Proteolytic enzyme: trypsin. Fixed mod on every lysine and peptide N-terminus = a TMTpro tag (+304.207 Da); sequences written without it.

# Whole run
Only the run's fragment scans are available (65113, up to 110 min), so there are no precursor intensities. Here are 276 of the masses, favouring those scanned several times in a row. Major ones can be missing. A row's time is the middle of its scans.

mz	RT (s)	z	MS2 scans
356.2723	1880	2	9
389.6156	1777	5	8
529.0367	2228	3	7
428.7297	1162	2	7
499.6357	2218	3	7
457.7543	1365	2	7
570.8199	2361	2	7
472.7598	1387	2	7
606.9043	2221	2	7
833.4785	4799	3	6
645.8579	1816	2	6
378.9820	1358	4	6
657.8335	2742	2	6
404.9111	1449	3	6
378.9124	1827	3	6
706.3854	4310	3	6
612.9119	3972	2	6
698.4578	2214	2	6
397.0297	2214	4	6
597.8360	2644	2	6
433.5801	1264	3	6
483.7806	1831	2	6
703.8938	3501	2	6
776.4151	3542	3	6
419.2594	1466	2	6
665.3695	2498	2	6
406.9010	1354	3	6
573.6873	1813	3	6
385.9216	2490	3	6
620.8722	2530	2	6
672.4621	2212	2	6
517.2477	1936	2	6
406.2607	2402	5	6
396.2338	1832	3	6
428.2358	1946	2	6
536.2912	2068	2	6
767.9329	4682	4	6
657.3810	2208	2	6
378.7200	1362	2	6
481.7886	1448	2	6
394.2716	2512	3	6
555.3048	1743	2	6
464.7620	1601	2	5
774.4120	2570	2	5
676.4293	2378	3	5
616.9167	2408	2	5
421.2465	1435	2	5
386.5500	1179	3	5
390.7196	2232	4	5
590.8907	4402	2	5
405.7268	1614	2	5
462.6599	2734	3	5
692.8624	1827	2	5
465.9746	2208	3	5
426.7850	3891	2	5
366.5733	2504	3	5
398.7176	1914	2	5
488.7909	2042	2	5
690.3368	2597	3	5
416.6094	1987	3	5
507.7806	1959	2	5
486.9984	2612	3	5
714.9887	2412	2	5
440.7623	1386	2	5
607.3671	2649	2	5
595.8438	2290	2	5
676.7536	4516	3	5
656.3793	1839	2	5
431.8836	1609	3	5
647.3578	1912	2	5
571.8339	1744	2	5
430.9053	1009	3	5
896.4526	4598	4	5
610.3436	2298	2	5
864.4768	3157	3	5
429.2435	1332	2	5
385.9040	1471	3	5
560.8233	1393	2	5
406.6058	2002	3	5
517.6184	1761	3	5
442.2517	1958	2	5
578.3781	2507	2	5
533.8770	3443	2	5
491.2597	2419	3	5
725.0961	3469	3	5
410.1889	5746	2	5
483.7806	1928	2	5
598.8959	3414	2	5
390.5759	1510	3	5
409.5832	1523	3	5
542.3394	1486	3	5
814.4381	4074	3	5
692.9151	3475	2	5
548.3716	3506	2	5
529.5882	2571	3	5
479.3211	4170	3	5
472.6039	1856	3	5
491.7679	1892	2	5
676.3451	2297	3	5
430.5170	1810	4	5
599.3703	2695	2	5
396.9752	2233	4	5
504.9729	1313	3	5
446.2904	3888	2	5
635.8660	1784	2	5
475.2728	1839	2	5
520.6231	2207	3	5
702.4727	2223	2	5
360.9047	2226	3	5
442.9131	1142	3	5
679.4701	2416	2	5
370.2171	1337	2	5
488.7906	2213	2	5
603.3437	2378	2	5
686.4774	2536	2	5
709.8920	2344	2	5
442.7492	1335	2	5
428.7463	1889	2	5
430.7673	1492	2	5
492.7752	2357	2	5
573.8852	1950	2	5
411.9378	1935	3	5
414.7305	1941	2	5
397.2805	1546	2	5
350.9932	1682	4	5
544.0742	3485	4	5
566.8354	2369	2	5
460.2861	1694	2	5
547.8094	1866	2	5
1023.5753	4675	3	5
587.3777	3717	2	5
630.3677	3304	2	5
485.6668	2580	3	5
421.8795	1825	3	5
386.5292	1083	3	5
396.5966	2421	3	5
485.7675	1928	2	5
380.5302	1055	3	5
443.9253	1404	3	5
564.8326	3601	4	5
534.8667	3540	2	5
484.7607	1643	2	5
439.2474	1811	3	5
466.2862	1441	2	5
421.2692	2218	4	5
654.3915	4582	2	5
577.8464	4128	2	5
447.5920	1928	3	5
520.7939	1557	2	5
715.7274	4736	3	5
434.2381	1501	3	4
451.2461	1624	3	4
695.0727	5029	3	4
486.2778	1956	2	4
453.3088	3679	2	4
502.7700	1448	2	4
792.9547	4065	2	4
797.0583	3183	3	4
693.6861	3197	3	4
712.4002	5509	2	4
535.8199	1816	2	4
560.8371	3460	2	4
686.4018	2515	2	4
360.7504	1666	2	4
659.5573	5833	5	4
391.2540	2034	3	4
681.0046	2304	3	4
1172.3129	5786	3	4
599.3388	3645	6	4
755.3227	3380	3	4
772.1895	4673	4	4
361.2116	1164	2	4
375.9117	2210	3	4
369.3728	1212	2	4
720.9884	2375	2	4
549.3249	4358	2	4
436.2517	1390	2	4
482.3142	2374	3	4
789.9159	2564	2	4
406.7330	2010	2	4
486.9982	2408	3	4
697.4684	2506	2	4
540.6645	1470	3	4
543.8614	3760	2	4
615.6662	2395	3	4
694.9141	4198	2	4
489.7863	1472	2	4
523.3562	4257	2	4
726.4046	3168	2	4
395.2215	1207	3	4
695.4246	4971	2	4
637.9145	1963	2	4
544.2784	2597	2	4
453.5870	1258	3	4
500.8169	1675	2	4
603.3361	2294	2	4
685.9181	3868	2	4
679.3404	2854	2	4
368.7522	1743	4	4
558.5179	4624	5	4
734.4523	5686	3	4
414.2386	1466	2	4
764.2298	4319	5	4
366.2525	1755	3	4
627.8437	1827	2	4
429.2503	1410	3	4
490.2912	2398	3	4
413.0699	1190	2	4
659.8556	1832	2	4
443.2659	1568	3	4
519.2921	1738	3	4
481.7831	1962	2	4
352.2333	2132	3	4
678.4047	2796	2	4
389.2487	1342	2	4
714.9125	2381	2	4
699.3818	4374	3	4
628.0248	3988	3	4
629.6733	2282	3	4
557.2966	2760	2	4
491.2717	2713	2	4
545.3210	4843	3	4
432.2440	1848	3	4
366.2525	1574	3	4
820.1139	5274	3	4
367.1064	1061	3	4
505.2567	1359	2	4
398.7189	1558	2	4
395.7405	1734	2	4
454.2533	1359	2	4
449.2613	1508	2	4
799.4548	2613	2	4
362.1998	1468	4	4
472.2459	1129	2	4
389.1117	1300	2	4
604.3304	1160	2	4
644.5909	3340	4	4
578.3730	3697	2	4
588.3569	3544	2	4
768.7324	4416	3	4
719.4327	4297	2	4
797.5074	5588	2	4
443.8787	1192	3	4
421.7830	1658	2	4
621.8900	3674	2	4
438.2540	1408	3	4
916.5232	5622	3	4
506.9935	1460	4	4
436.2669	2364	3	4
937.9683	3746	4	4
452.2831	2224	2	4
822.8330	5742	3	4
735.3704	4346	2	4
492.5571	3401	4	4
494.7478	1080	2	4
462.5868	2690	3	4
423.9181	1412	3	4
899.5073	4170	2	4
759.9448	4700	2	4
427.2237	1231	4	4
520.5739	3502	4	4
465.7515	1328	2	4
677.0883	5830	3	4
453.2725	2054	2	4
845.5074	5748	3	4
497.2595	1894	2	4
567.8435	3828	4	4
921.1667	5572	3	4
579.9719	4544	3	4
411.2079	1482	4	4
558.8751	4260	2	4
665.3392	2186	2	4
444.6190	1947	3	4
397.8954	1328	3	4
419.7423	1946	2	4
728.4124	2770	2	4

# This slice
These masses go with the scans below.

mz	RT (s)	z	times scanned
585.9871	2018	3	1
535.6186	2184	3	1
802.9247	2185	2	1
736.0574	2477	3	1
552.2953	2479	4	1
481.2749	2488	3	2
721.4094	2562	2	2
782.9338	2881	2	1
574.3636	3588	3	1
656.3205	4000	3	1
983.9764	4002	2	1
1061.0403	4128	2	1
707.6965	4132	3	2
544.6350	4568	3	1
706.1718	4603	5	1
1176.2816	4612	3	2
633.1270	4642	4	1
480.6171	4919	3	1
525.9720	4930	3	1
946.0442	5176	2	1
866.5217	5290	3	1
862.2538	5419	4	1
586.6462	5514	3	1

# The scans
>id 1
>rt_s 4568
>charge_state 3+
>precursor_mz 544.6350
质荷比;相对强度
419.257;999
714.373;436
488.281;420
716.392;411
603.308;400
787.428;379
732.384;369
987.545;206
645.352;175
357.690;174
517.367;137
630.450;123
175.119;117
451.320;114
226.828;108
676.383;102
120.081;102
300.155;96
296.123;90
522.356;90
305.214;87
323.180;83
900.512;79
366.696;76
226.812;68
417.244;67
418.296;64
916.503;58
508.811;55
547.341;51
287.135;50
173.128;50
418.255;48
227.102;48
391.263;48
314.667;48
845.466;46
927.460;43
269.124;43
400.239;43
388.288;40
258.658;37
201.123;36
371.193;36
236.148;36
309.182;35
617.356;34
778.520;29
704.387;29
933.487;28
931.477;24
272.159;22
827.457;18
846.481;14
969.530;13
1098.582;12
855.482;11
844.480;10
Potential peptides:
1. NPESLALDAIER, probability 99%
Assigned peaks: y1 +R 175.119 | y3 +IE 417.244 | y4 +A 488.281 | y5 +D 603.308 | y6 +L 716.392 | y7 +A 787.428 | y8 +L 900.512 | y9 +S 987.545 | b1 +N 419.257 | b3 +PE 645.352 | b4 +S 732.384 | b5 +L 845.466 | b6 +A 916.503 | y2-NH3 287.135 | y9-H2O 969.530 | y10-H2O 1098.582 | b4-H2O 714.373 | b5-H2O 827.457 | a1 391.263 | a3 617.356 | a4 704.387 | int. SL-CO 173.128 | int. SL 201.123 | int. PE 227.102 | int. SLA 272.159 | int. ALD 300.155 | int. ALDA 371.193 | intact tag 305.214

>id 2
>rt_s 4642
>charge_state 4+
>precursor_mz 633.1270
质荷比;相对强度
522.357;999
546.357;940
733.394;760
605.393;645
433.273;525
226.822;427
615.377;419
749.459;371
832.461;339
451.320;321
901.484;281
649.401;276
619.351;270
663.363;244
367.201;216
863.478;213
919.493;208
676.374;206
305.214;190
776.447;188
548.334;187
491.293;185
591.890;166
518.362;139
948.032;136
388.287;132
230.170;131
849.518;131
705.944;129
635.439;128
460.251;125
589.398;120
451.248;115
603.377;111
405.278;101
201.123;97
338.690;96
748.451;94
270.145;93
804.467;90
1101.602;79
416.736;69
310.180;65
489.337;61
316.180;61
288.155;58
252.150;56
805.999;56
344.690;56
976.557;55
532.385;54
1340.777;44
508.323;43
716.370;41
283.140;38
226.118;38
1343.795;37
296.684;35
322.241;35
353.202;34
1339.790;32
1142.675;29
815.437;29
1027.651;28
Potential peptides:
1. WQGGVSLSLDKDIAK, probability 99%
Assigned peaks: y1 +K 451.320 | y2 +A 522.357 | y3 +I 635.439 | y5 2+ +KD 591.890 | y6 2+ +D 649.401 | y6 3+ 433.273 | y7 2+ +L 705.944 | y8 2+ +S 749.459 | y9 2+ +L 805.999 | y10 2+ +S 849.518 | b1 +W 491.293 | b2 +Q 619.351 | b3 +G 676.374 | b4 +G 733.394 | b5 +V 832.461 | b6 +S 919.493 | b12 2+ 948.032 | b4-NH3 716.370 | b5-NH3 815.437 | b6-H2O 901.484 | b8-H2O 1101.602 | a5 804.467 | int. SL 201.123 | int. SLS-H2O 270.145 | int. SLS 288.155 | int. DK 548.334 | int. DKD 663.363 | int. SLDK 748.451 | int. LDKD 776.447 | intact tag 305.214

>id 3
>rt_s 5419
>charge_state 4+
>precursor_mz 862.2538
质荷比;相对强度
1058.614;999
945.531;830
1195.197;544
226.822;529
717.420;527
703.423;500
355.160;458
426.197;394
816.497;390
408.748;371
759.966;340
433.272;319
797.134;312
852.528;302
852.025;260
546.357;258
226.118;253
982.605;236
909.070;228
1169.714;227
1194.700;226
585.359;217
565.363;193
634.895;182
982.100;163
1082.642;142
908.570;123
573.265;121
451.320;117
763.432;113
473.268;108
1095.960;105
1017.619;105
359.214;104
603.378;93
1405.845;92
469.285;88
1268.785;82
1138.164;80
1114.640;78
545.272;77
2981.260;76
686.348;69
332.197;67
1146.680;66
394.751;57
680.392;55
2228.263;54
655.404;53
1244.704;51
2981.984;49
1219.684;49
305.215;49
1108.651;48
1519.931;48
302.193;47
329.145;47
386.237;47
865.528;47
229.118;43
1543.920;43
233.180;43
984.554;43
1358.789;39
Potential peptides:
1. QIGNVELPQEAFLAILHVGKDNK, probability 99%
Assigned peaks: y1 +K 451.320 | y2 +N 565.363 | y3 +D 680.392 | y5 +GK 1169.714 | y5 2+ 585.359 | y6 +V 1268.785 | y6 2+ 634.895 | y7 +H 1405.845 | y7 2+ 703.423 | y7 3+ 469.285 | y8 2+ +L 759.966 | y10 2+ +AI 852.025 | y11 2+ +L 908.570 | y12 2+ +F 982.100 | y13 2+ +A 1017.619 | y16 2+ +PQE 1194.700 | b1 +Q 433.272 | b2 +I 546.357 | b3 +G 603.378 | b4 +N 717.420 | b5 +V 816.497 | b6 +E 945.531 | b7 +L 1058.614 | int. PQ 226.118 | int. VE 229.118 | int. QEA 329.145 | int. AFL 332.197 | int. PQE 355.160 | int. PQEA 426.197 | int. PQEAF 573.265 | int. PQEAFL 686.348 | intact tag 305.215 | y10 2+ isotope 852.528 | y11 2+ isotope 909.070 | y12 2+ isotope 982.605 | y16 2+ isotope 1195.197

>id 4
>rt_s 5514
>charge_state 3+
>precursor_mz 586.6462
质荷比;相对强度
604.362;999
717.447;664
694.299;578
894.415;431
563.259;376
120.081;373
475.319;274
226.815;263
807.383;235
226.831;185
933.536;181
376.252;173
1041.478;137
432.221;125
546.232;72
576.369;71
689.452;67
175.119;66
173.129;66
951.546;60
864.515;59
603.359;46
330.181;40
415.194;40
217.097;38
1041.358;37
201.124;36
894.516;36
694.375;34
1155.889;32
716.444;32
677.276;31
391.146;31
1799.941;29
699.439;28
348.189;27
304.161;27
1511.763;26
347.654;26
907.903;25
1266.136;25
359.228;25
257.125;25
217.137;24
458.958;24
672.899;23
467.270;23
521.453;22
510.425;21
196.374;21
Potential peptides:
1. AVELFSLMMQER, probability 99%
Assigned peaks: y1 +R 175.119 | y2 +E 304.161 | y3 +Q 432.221 | y4 +M 563.259 | y5 +M 694.299 | y5 2+ 347.654 | y6 +L 807.383 | y7 +S 894.415 | y8 +F 1041.478 | b1 +A 376.252 | b2 +V 475.319 | b3 +E 604.362 | b4 +L 717.447 | b5 +F 864.515 | b6 +S 951.546 | y3-NH3 415.194 | y4-NH3 546.232 | y5-NH3 677.276 | b4-H2O 699.439 | b6-H2O 933.536 | a3 576.369 | a4 689.452 | int. SL-CO 173.129 | int. SL 201.124 | int. LFS-H2O 330.181 | int. LFS 348.189 | int. MMQ 391.146 | immonium F 120.081

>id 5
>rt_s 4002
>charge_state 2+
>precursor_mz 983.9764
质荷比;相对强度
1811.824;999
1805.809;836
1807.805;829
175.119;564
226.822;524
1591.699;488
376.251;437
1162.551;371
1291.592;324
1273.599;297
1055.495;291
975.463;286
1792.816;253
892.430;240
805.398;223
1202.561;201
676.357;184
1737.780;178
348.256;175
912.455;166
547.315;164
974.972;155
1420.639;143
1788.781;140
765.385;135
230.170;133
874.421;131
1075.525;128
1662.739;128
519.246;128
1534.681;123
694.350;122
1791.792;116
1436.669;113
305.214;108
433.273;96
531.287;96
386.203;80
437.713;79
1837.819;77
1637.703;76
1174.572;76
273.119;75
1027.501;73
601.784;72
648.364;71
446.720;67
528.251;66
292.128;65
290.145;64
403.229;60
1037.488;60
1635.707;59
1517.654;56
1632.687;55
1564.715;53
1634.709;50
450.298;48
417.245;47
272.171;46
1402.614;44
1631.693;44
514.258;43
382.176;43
Potential peptides:
1. AGNEESYFAYQLDR, probability 99%
Assigned peaks: y1 +R 175.119 | y2 +D 290.145 | y3 +L 403.229 | y4 +Q 531.287 | y5 +Y 694.350 | y6 +A 765.385 | y7 +F 912.455 | y8 +Y 1075.525 | y9 +S 1162.551 | y10 +E 1291.592 | y11 +E 1420.639 | y12 +N 1534.681 | y13 +G 1591.699 | b1 +A 376.251 | b2 +G 433.273 | b3 +N 547.315 | b4 +E 676.357 | b5 +E 805.398 | b6 +S 892.430 | b7 +Y 1055.495 | b8 +F 1202.561 | b9 +A 1273.599 | b10 +Y 1436.669 | b11 +Q 1564.715 | b13 +LD 1792.816 | y2-NH3 273.119 | y3-NH3 386.203 | y4-NH3 514.258 | y11-H2O 1402.614 | y12-NH3 1517.654 | b6-H2O 874.421 | b7-H2O 1037.488 | a1 348.256 | a4 648.364 | a7 1027.501 | a8 1174.572 | p-H2O 2+ 974.972 | p-NH3 2+ 975.463 | int. YQ 292.128 | int. YFA 382.176 | intact tag 305.214

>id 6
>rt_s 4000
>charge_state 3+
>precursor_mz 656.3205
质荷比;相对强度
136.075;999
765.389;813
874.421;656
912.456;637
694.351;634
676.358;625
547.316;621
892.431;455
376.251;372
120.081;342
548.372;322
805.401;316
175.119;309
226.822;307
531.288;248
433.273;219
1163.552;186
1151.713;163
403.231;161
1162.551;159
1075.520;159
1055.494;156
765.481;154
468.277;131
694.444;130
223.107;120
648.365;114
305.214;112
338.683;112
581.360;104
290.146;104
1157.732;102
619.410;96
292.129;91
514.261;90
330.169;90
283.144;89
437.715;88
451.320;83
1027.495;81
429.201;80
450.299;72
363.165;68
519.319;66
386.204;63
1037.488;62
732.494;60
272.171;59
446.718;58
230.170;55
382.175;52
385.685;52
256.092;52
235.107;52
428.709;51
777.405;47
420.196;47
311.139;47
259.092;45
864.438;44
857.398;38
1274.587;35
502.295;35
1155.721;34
Same neutral mass as scan 5, at another charge and at about the same time. Recurring here: scan 5's y2, y3, y4, y5, y6, y7, y8 and y9.
Potential peptides:
1. AGNEESYFAYQLDR, probability 99%
Assigned peaks: y1 +R 175.119 | y2 +D 290.146 | y3 +L 403.231 | y4 +Q 531.288 | y5 +Y 694.351 | y6 +A 765.389 | y7 +F 912.456 | y8 +Y 1075.520 | y9 +S 1162.551 | b1 +A 376.251 | b2 +G 433.273 | b3 +N 547.316 | b4 +E 676.358 | b5 +E 805.401 | b6 +S 892.431 | b7 +Y 1055.494 | y3-NH3 386.204 | y4-NH3 514.261 | b6-H2O 874.421 | b7-H2O 1037.488 | a3 519.319 | a4 648.365 | a5 777.405 | a6 864.438 | a7 1027.495 | int. AY 235.107 | int. EE 259.092 | int. YF-CO 283.144 | int. YQ 292.129 | int. YF 311.139 | int. AYQ 363.165 | int. YFA 382.175 | immonium F 120.081 | immonium Y 136.075 | intact tag 305.214 | y9 isotope 1163.552

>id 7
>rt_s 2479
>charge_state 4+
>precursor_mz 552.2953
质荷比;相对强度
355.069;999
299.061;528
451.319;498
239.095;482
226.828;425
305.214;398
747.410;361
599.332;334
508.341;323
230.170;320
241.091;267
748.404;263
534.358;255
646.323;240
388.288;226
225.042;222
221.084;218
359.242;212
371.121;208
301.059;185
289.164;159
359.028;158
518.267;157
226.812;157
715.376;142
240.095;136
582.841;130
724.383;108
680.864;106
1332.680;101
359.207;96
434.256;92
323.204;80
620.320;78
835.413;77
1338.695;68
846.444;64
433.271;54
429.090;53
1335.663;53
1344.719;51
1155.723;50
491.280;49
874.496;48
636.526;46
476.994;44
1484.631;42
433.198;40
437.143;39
Potential peptides:
1. EESDKYSIQSQQR, probability 90%
Assigned peaks: y4 518.267 | y5 +Q 646.323 | y7 +SI 846.444 | b1 +E 434.256 | b5 2+ 599.332 | b6 2+ +Y 680.864 | b7 2+ +S 724.383 | b7-H2O 2+ 715.376 | intact tag 305.214

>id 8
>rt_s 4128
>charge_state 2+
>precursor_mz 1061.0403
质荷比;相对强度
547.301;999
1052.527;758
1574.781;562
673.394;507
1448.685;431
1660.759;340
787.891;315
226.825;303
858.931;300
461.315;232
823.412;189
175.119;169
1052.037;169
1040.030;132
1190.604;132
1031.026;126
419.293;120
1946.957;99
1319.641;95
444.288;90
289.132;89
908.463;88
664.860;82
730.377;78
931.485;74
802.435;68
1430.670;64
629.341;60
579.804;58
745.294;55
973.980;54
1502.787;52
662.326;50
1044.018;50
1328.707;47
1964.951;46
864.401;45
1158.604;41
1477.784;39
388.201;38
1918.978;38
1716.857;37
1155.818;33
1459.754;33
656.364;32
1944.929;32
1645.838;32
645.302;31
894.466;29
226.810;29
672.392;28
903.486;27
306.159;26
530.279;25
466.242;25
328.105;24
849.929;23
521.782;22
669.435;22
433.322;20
Potential peptides:
1. RPDEEVQVAMDAAVMR, probability 99%
Assigned peaks: y1 +R 175.119 | y2 +M 306.159 | y5 +AAV 547.301 | y6 +D 662.326 | y8 +AM 864.401 | y11 +VQV 1190.604 | y12 +E 1319.641 | y13 +E 1448.685 | y15 +PD 1660.759 | b1 +R 461.315 | b3 +PD 673.394 | b4 +E 802.435 | b5 +E 931.485 | b7 +VQ 1158.604 | b8 2+ +V 629.341 | b9 +A 1328.707 | b9 2+ 664.860 | b10 +M 1459.754 | b10 2+ 730.377 | b11 +D 1574.781 | b11 2+ 787.891 | b12 2+ +A 823.412 | b13 +A 1716.857 | b13 2+ 858.931 | b14 2+ +V 908.463 | b15 +M 1946.957 | b15 2+ 973.980 | y2-NH3 289.132 | y3-NH3 388.201 | y5-NH3 530.279 | y6-NH3 645.302 | y13-H2O 1430.670 | b3-NH3 656.364 | b13-H2O 2+ 849.929 | a1 433.322 | a5 903.486 | a15 1918.978 | p-H2O 2+ 1052.037 | p-NH3 2+ 1052.527

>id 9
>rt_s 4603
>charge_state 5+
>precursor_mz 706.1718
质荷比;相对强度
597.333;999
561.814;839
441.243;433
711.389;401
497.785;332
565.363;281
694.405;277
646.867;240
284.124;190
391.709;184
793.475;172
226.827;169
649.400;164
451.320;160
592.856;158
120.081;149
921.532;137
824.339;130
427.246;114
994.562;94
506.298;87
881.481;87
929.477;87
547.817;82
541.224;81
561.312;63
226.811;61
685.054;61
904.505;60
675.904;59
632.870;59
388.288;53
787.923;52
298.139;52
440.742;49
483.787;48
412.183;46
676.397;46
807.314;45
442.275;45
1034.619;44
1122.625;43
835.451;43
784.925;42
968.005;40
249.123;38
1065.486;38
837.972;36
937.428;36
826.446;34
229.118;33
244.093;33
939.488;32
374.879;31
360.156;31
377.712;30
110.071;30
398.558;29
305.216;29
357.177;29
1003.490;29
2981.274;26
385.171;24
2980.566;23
Potential peptides:
1. HGGPEVLQAVEFTPADPAENEIQVENK, probability 99%
Assigned peaks: y1 +K 451.320 | y2 +N 565.363 | y3 +E 694.405 | y4 +V 793.475 | y5 +Q 921.532 | y6 +I 1034.619 | y11 2+ 787.923 | y14 2+ +PAD 929.477 | b1 +H 442.275 | b5 2+ 391.709 | b6 +V 881.481 | b6 2+ 441.243 | b7 +L 994.562 | b7 2+ 497.785 | b8 +Q 1122.625 | b8 2+ 561.814 | b9 2+ +A 597.333 | b10 2+ +V 646.867 | b11 2+ +E 711.389 | b12 2+ +F 784.925 | b13 2+ +T 835.451 | y3-H2O 676.397 | y5-NH3 904.505 | b13-H2O 2+ 826.446 | b16-H2O 2+ 968.005 | int. EV 229.118 | int. EN 244.093 | int. FT 249.123 | int. GPE 284.124 | int. PAE 298.139 | int. NEI 357.177 | int. TPAD 385.171 | int. PAEN 412.183 | int. PAENE 541.224 | immonium H 110.071 | immonium F 120.081 | intact tag 305.216

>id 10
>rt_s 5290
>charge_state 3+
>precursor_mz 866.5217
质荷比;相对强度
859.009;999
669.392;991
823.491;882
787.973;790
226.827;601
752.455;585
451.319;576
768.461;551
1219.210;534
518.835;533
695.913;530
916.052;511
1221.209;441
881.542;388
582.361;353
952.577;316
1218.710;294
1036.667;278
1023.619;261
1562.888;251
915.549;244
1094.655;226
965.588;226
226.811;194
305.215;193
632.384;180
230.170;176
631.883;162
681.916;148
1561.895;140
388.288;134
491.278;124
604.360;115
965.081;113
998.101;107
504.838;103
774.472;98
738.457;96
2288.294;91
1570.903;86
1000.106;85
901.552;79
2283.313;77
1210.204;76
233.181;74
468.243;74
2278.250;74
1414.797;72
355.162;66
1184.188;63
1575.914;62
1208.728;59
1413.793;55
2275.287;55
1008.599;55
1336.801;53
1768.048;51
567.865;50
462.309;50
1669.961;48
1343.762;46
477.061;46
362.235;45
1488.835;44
Potential peptides:
1. GELKPEQLAAALVSMK, probability 99%
Assigned peaks: y1 +K 451.319 | y2 +M 582.361 | y3 +S 669.392 | y4 +V 768.461 | y5 +L 881.542 | y6 +A 952.577 | y7 +A 1023.619 | y8 +A 1094.655 | y12 1561.895 | b1 +G 362.235 | b2 +E 491.278 | b3 +L 604.360 | b4 +K 1036.667 | b4 2+ 518.835 | b6 2+ +PE 631.883 | b7 2+ +Q 695.913 | b8 2+ +L 752.455 | b9 2+ +A 787.973 | b10 2+ +A 823.491 | b11 2+ +A 859.009 | b12 2+ +L 915.549 | b13 2+ +V 965.081 | b14 2+ +S 1008.599 | int. PEQ 355.162 | int. PEQL 468.243 | intact tag 305.215 | b6 2+ isotope 632.384 | b12 2+ isotope 916.052 | b13 2+ isotope 965.588 | y12 isotope 1562.888

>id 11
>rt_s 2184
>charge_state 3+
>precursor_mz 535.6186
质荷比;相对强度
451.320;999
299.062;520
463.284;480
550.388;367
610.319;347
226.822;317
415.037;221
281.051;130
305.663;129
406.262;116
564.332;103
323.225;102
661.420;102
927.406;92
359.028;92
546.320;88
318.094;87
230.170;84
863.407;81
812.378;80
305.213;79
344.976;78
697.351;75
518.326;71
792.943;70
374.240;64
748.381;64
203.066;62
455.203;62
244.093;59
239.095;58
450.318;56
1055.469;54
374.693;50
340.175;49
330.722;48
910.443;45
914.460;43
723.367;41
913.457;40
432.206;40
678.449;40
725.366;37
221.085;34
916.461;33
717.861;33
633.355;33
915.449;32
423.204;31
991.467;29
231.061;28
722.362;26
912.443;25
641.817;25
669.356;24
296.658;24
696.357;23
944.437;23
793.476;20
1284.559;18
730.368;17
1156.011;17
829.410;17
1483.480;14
Potential peptides:
1. TGM(ox)SDDQVK, probability 99%
Assigned peaks: y1 +K 451.320 | y2 +V 550.388 | y3 +Q 678.449 | y4 +D 793.476 | b1 +T 406.262 | b2 +G 463.284 | b3 +M(ox) 610.319 | b4 +S 697.351 | b5 +D 812.378 | b6 +D 927.406 | b7 +Q 1055.469 | y3-NH3 661.420 | b3-CH4SO 546.320 | b4-CH4SO 633.355 | b5-CH4SO 748.381 | b6-CH4SO 863.407 | b7-CH4SO 991.467 | a4 669.356 | int. SD 203.066 | int. DD 231.061 | int. DQ 244.093 | int. SDD 318.094 | intact tag 305.213

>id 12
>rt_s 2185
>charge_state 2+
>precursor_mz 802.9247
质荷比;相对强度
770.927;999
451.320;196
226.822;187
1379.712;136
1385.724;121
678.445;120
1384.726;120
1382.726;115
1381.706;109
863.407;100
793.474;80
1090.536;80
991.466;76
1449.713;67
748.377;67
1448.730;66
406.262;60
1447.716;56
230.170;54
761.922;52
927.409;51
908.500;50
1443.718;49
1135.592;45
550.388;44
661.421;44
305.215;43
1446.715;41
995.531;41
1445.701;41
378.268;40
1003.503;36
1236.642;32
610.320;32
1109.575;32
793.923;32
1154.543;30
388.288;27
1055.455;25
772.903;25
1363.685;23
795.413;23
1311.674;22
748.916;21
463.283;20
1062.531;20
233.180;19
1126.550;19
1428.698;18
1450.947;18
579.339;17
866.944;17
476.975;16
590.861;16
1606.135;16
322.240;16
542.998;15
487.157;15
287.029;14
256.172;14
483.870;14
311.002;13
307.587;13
Same neutral mass as scan 11, at another charge and at about the same time. The peaks in common include that scan's b2, b3, b6, b7, y1, y2, y3 and y4.
Potential peptides:
1. TGM(ox)SDDQVK, probability 99%
Assigned peaks: y1 +K 451.320 | y2 +V 550.388 | y3 +Q 678.445 | y4 +D 793.474 | y5 +D 908.500 | y6 +S 995.531 | b1 +T 406.262 | b2 +G 463.283 | b3 +M(ox) 610.320 | b6 +SDD 927.409 | b7 +Q 1055.455 | b8 +V 1154.543 | y3-NH3 661.421 | y8-CH4SO 1135.592 | b5-CH4SO 748.377 | b6-CH4SO 863.407 | b7-CH4SO 991.466 | b8-CH4SO 1090.536 | a1 378.268 | p-CH4SO 2+ 770.927 | p-H2O 2+ 793.923 | intact tag 305.215

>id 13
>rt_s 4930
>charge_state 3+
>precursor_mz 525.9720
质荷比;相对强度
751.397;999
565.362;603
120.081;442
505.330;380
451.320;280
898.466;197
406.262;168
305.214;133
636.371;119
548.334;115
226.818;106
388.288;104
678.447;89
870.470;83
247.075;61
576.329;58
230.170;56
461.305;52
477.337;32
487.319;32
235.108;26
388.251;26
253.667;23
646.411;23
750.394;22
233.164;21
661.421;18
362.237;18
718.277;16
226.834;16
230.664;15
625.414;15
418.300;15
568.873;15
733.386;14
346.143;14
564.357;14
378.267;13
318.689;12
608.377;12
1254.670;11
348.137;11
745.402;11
Potential peptides:
1. TVMDFLNK, probability 99%
Assigned peaks: y1 +K 451.320 | y2 +N 565.362 | y3 +L 678.447 | b1 +T 406.262 | b2 +V 505.330 | b3 +M 636.371 | b4 +D 751.397 | b5 +F 898.466 | y2-NH3 548.334 | y3-NH3 661.421 | b2-H2O 487.319 | b4-H2O 733.386 | a1 378.267 | a2 477.337 | a3 608.377 | a5 870.470 | int. MD 247.075 | int. VMD 346.143 | immonium F 120.081 | intact tag 305.214

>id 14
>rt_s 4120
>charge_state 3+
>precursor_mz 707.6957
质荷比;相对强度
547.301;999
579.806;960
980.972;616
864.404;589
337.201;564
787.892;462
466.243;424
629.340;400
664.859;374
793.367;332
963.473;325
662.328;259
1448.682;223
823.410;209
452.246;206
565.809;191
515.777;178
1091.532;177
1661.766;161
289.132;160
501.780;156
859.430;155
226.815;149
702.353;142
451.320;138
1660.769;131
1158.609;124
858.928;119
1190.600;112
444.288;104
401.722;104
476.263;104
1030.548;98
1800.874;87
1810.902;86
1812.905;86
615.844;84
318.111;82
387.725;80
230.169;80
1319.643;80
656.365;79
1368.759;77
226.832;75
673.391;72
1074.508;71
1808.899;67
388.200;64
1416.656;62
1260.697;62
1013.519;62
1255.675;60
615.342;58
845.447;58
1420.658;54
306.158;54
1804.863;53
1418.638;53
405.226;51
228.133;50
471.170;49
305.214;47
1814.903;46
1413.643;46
The same neutral mass as scan 8, in a different charge state and at about the same time. The peaks in common include scan 8's y2, y5, y6, y8, y11, y12, y13 and y15.
Potential peptides:
1. RPDEEVQVAMDAAVMR, probability 99%
Assigned peaks: y2 +MR 306.158 | y3 +V 405.226 | y4 +A 476.263 | y5 +A 547.301 | y6 +D 662.328 | y7 +M 793.367 | y8 +A 864.404 | y9 +V 963.473 | y10 +Q 1091.532 | y11 +V 1190.600 | y12 +E 1319.643 | y13 +E 1448.682 | y15 +PD 1660.769 | b3 +RPD 673.391 | b3 2+ 337.201 | b4 2+ +E 401.722 | b5 2+ +E 466.243 | b6 +V 1030.548 | b6 2+ 515.777 | b7 +Q 1158.609 | b7 2+ 579.806 | b8 2+ +V 629.340 | b9 2+ +A 664.859 | b11 2+ +MD 787.892 | b12 2+ +A 823.410 | b13 2+ +A 858.928 | y2-NH3 289.132 | y3-NH3 388.200 | y10-NH3 1074.508 | b3-NH3 656.365 | b6-NH3 1013.519 | int. VQ 228.133 | int. AMD 318.111 | int. PDEE 471.170 | intact tag 305.214 | b13 2+ isotope 859.430 | y15 isotope 1661.766

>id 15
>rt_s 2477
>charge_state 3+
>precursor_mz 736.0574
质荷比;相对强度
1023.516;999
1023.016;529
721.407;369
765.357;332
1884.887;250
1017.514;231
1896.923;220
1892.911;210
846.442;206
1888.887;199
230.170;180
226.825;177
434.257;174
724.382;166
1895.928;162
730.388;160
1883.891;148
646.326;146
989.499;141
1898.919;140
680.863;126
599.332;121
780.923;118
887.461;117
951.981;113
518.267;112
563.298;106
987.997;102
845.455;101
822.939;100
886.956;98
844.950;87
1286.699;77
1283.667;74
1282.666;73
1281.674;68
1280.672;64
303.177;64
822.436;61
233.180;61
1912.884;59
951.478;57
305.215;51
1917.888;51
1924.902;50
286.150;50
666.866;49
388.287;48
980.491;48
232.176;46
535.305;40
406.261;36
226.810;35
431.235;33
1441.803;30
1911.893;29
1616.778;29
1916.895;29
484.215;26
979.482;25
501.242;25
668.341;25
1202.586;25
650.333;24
The same neutral mass as scan 7, in a different charge state and at about the same time. Shared peaks include scan 7's b1, b5 2+, b6 2+, b7 2+, y4, y5 and y7.
Potential peptides:
1. EESDKYSIQSQQR, probability 99%
Assigned peaks: y2 +QR 303.177 | y3 +Q 431.235 | y4 +S 518.267 | y5 +Q 646.326 | y7 +SI 846.442 | y9 +KY 1441.803 | y9 2+ 721.407 | y11 2+ +SD 822.436 | y12 2+ +E 886.956 | b1 +E 434.257 | b2 +E 563.298 | b3 +S 650.333 | b4 +D 765.357 | b5 2+ +K 599.332 | b6 2+ +Y 680.863 | b7 2+ +S 724.382 | b8 2+ +I 780.923 | b9 2+ +Q 844.950 | y2-NH3 286.150 | y4-NH3 501.242 | a1 406.261 | a2 535.305 | p-NH3 3+ 730.388 | intact tag 305.215 | y11 2+ isotope 822.939 | b9 2+ isotope 845.455 | y12 2+ isotope 887.461

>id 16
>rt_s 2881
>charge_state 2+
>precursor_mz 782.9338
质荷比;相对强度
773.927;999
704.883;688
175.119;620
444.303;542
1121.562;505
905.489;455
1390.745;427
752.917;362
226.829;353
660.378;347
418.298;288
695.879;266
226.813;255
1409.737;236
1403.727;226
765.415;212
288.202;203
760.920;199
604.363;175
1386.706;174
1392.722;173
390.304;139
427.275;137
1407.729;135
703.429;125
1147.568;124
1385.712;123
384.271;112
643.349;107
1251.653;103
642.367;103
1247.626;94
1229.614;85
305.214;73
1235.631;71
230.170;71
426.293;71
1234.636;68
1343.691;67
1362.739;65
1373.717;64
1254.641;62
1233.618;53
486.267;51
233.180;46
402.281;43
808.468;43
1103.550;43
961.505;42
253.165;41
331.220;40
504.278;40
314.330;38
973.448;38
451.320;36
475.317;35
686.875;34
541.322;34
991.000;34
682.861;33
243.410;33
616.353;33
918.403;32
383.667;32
Potential peptides:
1. LGEVSDTDIRR, probability 99%
Assigned peaks: y1 +R 175.119 | y2 +R 331.220 | y3 +I 444.303 | y5 +TD 660.378 | y8 +VSD 961.505 | y10 +GE 1147.568 | b1 +L 418.298 | b2 +G 475.317 | b3 +E 604.363 | b4 +V 703.429 | b6 +SD 905.489 | b8 +TD 1121.562 | b9 +I 1234.636 | b10 +R 1390.745 | b10 2+ 695.879 | y3-H2O 426.293 | y3-NH3 427.275 | y4-H2O 541.322 | y5-H2O 642.367 | y5-NH3 643.349 | b8-H2O 1103.550 | b10-NH3 1373.717 | b10-H2O 2+ 686.875 | a1 390.304 | p-H2O 2+ 773.927 | int. TDIR 486.267 | intact tag 305.214 | b9 isotope 1235.631

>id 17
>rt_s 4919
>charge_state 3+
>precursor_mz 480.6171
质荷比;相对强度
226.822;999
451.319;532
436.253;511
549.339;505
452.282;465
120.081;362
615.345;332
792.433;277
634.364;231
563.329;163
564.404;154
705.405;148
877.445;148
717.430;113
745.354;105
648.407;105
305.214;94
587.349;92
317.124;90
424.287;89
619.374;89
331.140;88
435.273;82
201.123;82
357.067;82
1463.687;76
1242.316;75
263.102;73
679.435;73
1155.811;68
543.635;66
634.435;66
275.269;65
Potential peptides:
1. MIVSAAQFIR, probability 99%
Assigned peaks: y3 +FIR 435.273 | y4 +Q 563.329 | y5 +A 634.364 | y6 +A 705.405 | y7 +S 792.433 | b1 +M 436.253 | b2 +I 549.339 | b3 +V 648.407 | b4-H2O 717.430 | immonium F 120.081 | intact tag 305.214

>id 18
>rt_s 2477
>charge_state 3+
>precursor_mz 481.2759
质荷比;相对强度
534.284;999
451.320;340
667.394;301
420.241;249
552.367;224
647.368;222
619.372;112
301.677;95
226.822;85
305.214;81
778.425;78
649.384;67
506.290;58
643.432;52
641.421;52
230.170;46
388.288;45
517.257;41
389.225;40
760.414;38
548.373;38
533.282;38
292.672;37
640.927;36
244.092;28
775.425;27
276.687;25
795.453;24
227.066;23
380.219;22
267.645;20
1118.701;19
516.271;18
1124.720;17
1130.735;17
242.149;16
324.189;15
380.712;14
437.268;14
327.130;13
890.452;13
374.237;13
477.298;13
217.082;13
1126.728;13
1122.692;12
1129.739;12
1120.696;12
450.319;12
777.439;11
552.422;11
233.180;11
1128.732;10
Potential peptides:
1. N(deam)NLQDTK, probability 98%
Assigned peaks: y1 +K 451.320 | y2 +T 552.367 | y2 2+ 276.687 | y3 +D 667.394 | y4 +Q 795.453 | b1 +N(deam) 420.241 | b2 +N 534.284 | b3 +L 647.368 | b4 +Q 775.425 | b5 +D 890.452 | y3-H2O 649.384 | y4-H2O 777.439 | y4-NH3 778.425 | y4-H2O 2+ 389.225 | b2-H2O 516.271 | b2-NH3 517.257 | a2 506.290 | a3 619.372 | int. DT 217.082 | int. LQ 242.149 | int. QD 244.092 | intact tag 305.214

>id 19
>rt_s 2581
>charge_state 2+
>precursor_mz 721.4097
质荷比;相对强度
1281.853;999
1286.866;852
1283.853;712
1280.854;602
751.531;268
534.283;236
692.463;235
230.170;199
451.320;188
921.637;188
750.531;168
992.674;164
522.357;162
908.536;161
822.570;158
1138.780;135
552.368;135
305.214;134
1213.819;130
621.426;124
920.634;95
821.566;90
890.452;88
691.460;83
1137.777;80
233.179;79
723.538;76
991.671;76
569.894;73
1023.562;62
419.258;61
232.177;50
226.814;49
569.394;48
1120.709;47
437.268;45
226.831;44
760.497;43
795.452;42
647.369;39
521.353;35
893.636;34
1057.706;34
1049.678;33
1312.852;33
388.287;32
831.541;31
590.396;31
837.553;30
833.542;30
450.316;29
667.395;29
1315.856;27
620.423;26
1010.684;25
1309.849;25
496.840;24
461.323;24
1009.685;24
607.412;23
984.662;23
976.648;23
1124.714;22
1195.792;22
The same neutral mass as scan 18, in a different charge state, but 2 min later. A modification may sit on another residue here, which would move the fragments between the two sites. The peaks in common include that scan's b2, b3, b5, y1, y2, y3 and y4.
Potential peptides:
1. NN(deam)LQDTK, probability 90%
Assigned peaks: y1 +K 451.320 | y2 +T 552.368 | y3 +D 667.395 | y4 +Q 795.452 | y5 +L 908.536 | y6 +N(deam) 1023.562 | b1 +N 419.258 | b2 +N(deam) 534.283 | b3 +L 647.369 | b5 +QD 890.452 | intact tag 305.214

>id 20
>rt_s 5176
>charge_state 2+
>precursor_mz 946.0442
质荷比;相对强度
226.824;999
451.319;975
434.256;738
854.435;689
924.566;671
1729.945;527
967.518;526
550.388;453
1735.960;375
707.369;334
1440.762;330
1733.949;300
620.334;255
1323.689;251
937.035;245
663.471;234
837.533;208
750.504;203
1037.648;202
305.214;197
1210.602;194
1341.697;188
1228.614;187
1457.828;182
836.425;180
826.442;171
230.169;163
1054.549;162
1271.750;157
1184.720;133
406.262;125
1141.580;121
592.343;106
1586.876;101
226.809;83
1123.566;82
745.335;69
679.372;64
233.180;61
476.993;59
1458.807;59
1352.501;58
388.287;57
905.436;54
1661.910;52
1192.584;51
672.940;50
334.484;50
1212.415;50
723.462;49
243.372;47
Potential peptides:
1. EWSFISSSLVK, probability 99%
Assigned peaks: y1 +K 451.319 | y2 +V 550.388 | y3 +L 663.471 | y4 +S 750.504 | y5 +S 837.533 | y6 +S 924.566 | y7 +I 1037.648 | y8 +F 1184.720 | y9 +S 1271.750 | y10 +W 1457.828 | b1 +E 434.256 | b2 +W 620.334 | b3 +S 707.369 | b4 +F 854.435 | b5 +I 967.518 | b6 +S 1054.549 | b7 +S 1141.580 | b8 +S 1228.614 | b9 +L 1341.697 | b10 +V 1440.762 | b4-H2O 836.425 | b7-H2O 1123.566 | b8-H2O 1210.602 | b9-H2O 1323.689 | a1 406.262 | a2 592.343 | a3 679.372 | a4 826.442 | p-H2O 2+ 937.035 | intact tag 305.214

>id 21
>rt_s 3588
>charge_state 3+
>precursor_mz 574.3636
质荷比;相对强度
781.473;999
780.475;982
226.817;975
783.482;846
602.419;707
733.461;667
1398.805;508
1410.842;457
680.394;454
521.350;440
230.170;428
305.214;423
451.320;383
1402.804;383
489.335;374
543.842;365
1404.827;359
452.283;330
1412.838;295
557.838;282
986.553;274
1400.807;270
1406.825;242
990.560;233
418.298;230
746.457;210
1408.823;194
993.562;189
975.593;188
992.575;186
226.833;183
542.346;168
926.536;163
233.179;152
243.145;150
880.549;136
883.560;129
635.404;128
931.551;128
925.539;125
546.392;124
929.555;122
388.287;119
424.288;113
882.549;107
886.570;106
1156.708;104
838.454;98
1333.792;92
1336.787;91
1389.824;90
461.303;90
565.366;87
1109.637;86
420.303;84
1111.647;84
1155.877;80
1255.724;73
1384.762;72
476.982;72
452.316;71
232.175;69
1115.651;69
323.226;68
Potential peptides:
1. FLDSAKK, probability 75%
Assigned peaks: y1 +K 451.320 | y4 2+ +SAK 521.350 | y5 +D 1156.708 | y6 2+ +L 635.404 | b1 +F 452.283 | b2 +L 565.366 | b3 +D 680.394 | b5 +SA 838.454 | a1 424.288 | intact tag 305.214

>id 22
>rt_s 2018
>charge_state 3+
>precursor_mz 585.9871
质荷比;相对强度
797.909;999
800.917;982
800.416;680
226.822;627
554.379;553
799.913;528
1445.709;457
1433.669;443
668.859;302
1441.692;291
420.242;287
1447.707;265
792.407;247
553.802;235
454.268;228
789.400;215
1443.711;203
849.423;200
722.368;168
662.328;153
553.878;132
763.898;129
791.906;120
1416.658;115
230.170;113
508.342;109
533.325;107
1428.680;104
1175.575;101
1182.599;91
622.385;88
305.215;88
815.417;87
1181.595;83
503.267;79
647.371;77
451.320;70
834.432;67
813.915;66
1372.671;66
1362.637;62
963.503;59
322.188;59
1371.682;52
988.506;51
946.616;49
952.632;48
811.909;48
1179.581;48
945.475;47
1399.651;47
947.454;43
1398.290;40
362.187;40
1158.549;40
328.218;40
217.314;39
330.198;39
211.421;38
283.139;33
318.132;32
Potential peptides:
1. DINSDRENGK, probability 90%
Assigned peaks: y1 +K 451.320 | y2 +G 508.342 | y3 +N 622.385 | y5 2+ +RE 454.268 | y9 2+ 668.859 | b1 +D 420.242 | b2 +I 533.325 | b3 +N 647.371 | b5 +SD 849.423 | b6 2+ +R 503.267 | b6-NH3 988.506 | intact tag 305.215

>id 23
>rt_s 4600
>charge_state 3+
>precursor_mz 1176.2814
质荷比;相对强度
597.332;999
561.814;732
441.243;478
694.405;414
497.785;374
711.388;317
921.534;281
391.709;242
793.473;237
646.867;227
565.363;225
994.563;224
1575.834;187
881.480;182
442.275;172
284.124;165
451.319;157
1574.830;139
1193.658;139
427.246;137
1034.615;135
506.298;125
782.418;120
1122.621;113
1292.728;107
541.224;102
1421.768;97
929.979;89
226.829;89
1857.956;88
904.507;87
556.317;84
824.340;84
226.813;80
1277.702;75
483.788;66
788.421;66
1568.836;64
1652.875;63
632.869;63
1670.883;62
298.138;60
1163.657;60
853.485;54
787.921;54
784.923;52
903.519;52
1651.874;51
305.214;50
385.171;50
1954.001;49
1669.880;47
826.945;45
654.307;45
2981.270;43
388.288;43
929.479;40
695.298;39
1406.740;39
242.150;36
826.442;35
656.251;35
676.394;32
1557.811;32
Same neutral mass as scan 9, in a different charge state and at about the same time. Recurring here: that scan's y1, y2, y3, y4, y5, y6, y11 2+ and y14 2+.
Potential peptides:
1. HGGPEVLQAVEFTPADPAENEIQVENK, probability 99%
Assigned peaks: y1 +K 451.319 | y2 +N 565.363 | y3 +E 694.405 | y4 +V 793.473 | y5 +Q 921.534 | y6 +I 1034.615 | y7 +E 1163.657 | y8 +N 1277.702 | y9 +E 1406.740 | y11 +PA 1574.830 | y11 2+ 787.921 | y14 +PAD 1857.956 | y14 2+ 929.479 | b1 +H 442.275 | b3 +GG 556.317 | b5 +PE 782.418 | b5 2+ 391.709 | b6 +V 881.480 | b6 2+ 441.243 | b7 +L 994.563 | b7 2+ 497.785 | b8 +Q 1122.621 | b8 2+ 561.814 | b9 +A 1193.658 | b9 2+ 597.332 | b10 +V 1292.728 | b10 2+ 646.867 | b11 +E 1421.768 | b11 2+ 711.388 | b12 +F 1568.836 | b12 2+ 784.923 | b13 +T 1669.880 | y3-H2O 676.394 | y5-H2O 903.519 | y5-NH3 904.507 | y11-NH3 1557.811 | b13-H2O 1651.874 | b13-H2O 2+ 826.442 | a6 853.485 | int. LQ 242.150 | int. GPE 284.124 | int. PAE 298.138 | int. TPAD 385.171 | int. PAENE 541.224 | int. PAENEI 654.307 | intact tag 305.214 | y11 2+ isotope 788.421 | b13-H2O 2+ isotope 826.945 | y11 isotope 1575.834 | b13-H2O isotope 1652.875 | b13 isotope 1670.883

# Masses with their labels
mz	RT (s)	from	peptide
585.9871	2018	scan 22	DINSDRENGK
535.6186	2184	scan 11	TGM(ox)SDDQVK
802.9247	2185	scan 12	TGM(ox)SDDQVK
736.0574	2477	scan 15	EESDKYSIQSQQR
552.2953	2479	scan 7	EESDKYSIQSQQR
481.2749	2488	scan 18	N(deam)NLQDTK
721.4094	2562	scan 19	NN(deam)LQDTK
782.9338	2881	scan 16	LGEVSDTDIRR
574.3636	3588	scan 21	FLDSAKK (uncertain)
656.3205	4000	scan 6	AGNEESYFAYQLDR
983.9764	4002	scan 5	AGNEESYFAYQLDR
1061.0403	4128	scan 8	RPDEEVQVAMDAAVMR
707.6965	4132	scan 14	RPDEEVQVAMDAAVMR
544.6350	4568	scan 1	NPESLALDAIER
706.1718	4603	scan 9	HGGPEVLQAVEFTPADPAENEIQVENK
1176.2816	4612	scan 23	HGGPEVLQAVEFTPADPAENEIQVENK
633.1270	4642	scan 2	WQGGVSLSLDKDIAK
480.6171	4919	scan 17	MIVSAAQFIR
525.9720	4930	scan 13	TVMDFLNK
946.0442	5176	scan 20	EWSFISSSLVK
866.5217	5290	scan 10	GELKPEQLAAALVSMK
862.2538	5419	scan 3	QIGNVELPQEAFLAILHVGKDNK
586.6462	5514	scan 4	AVELFSLMMQER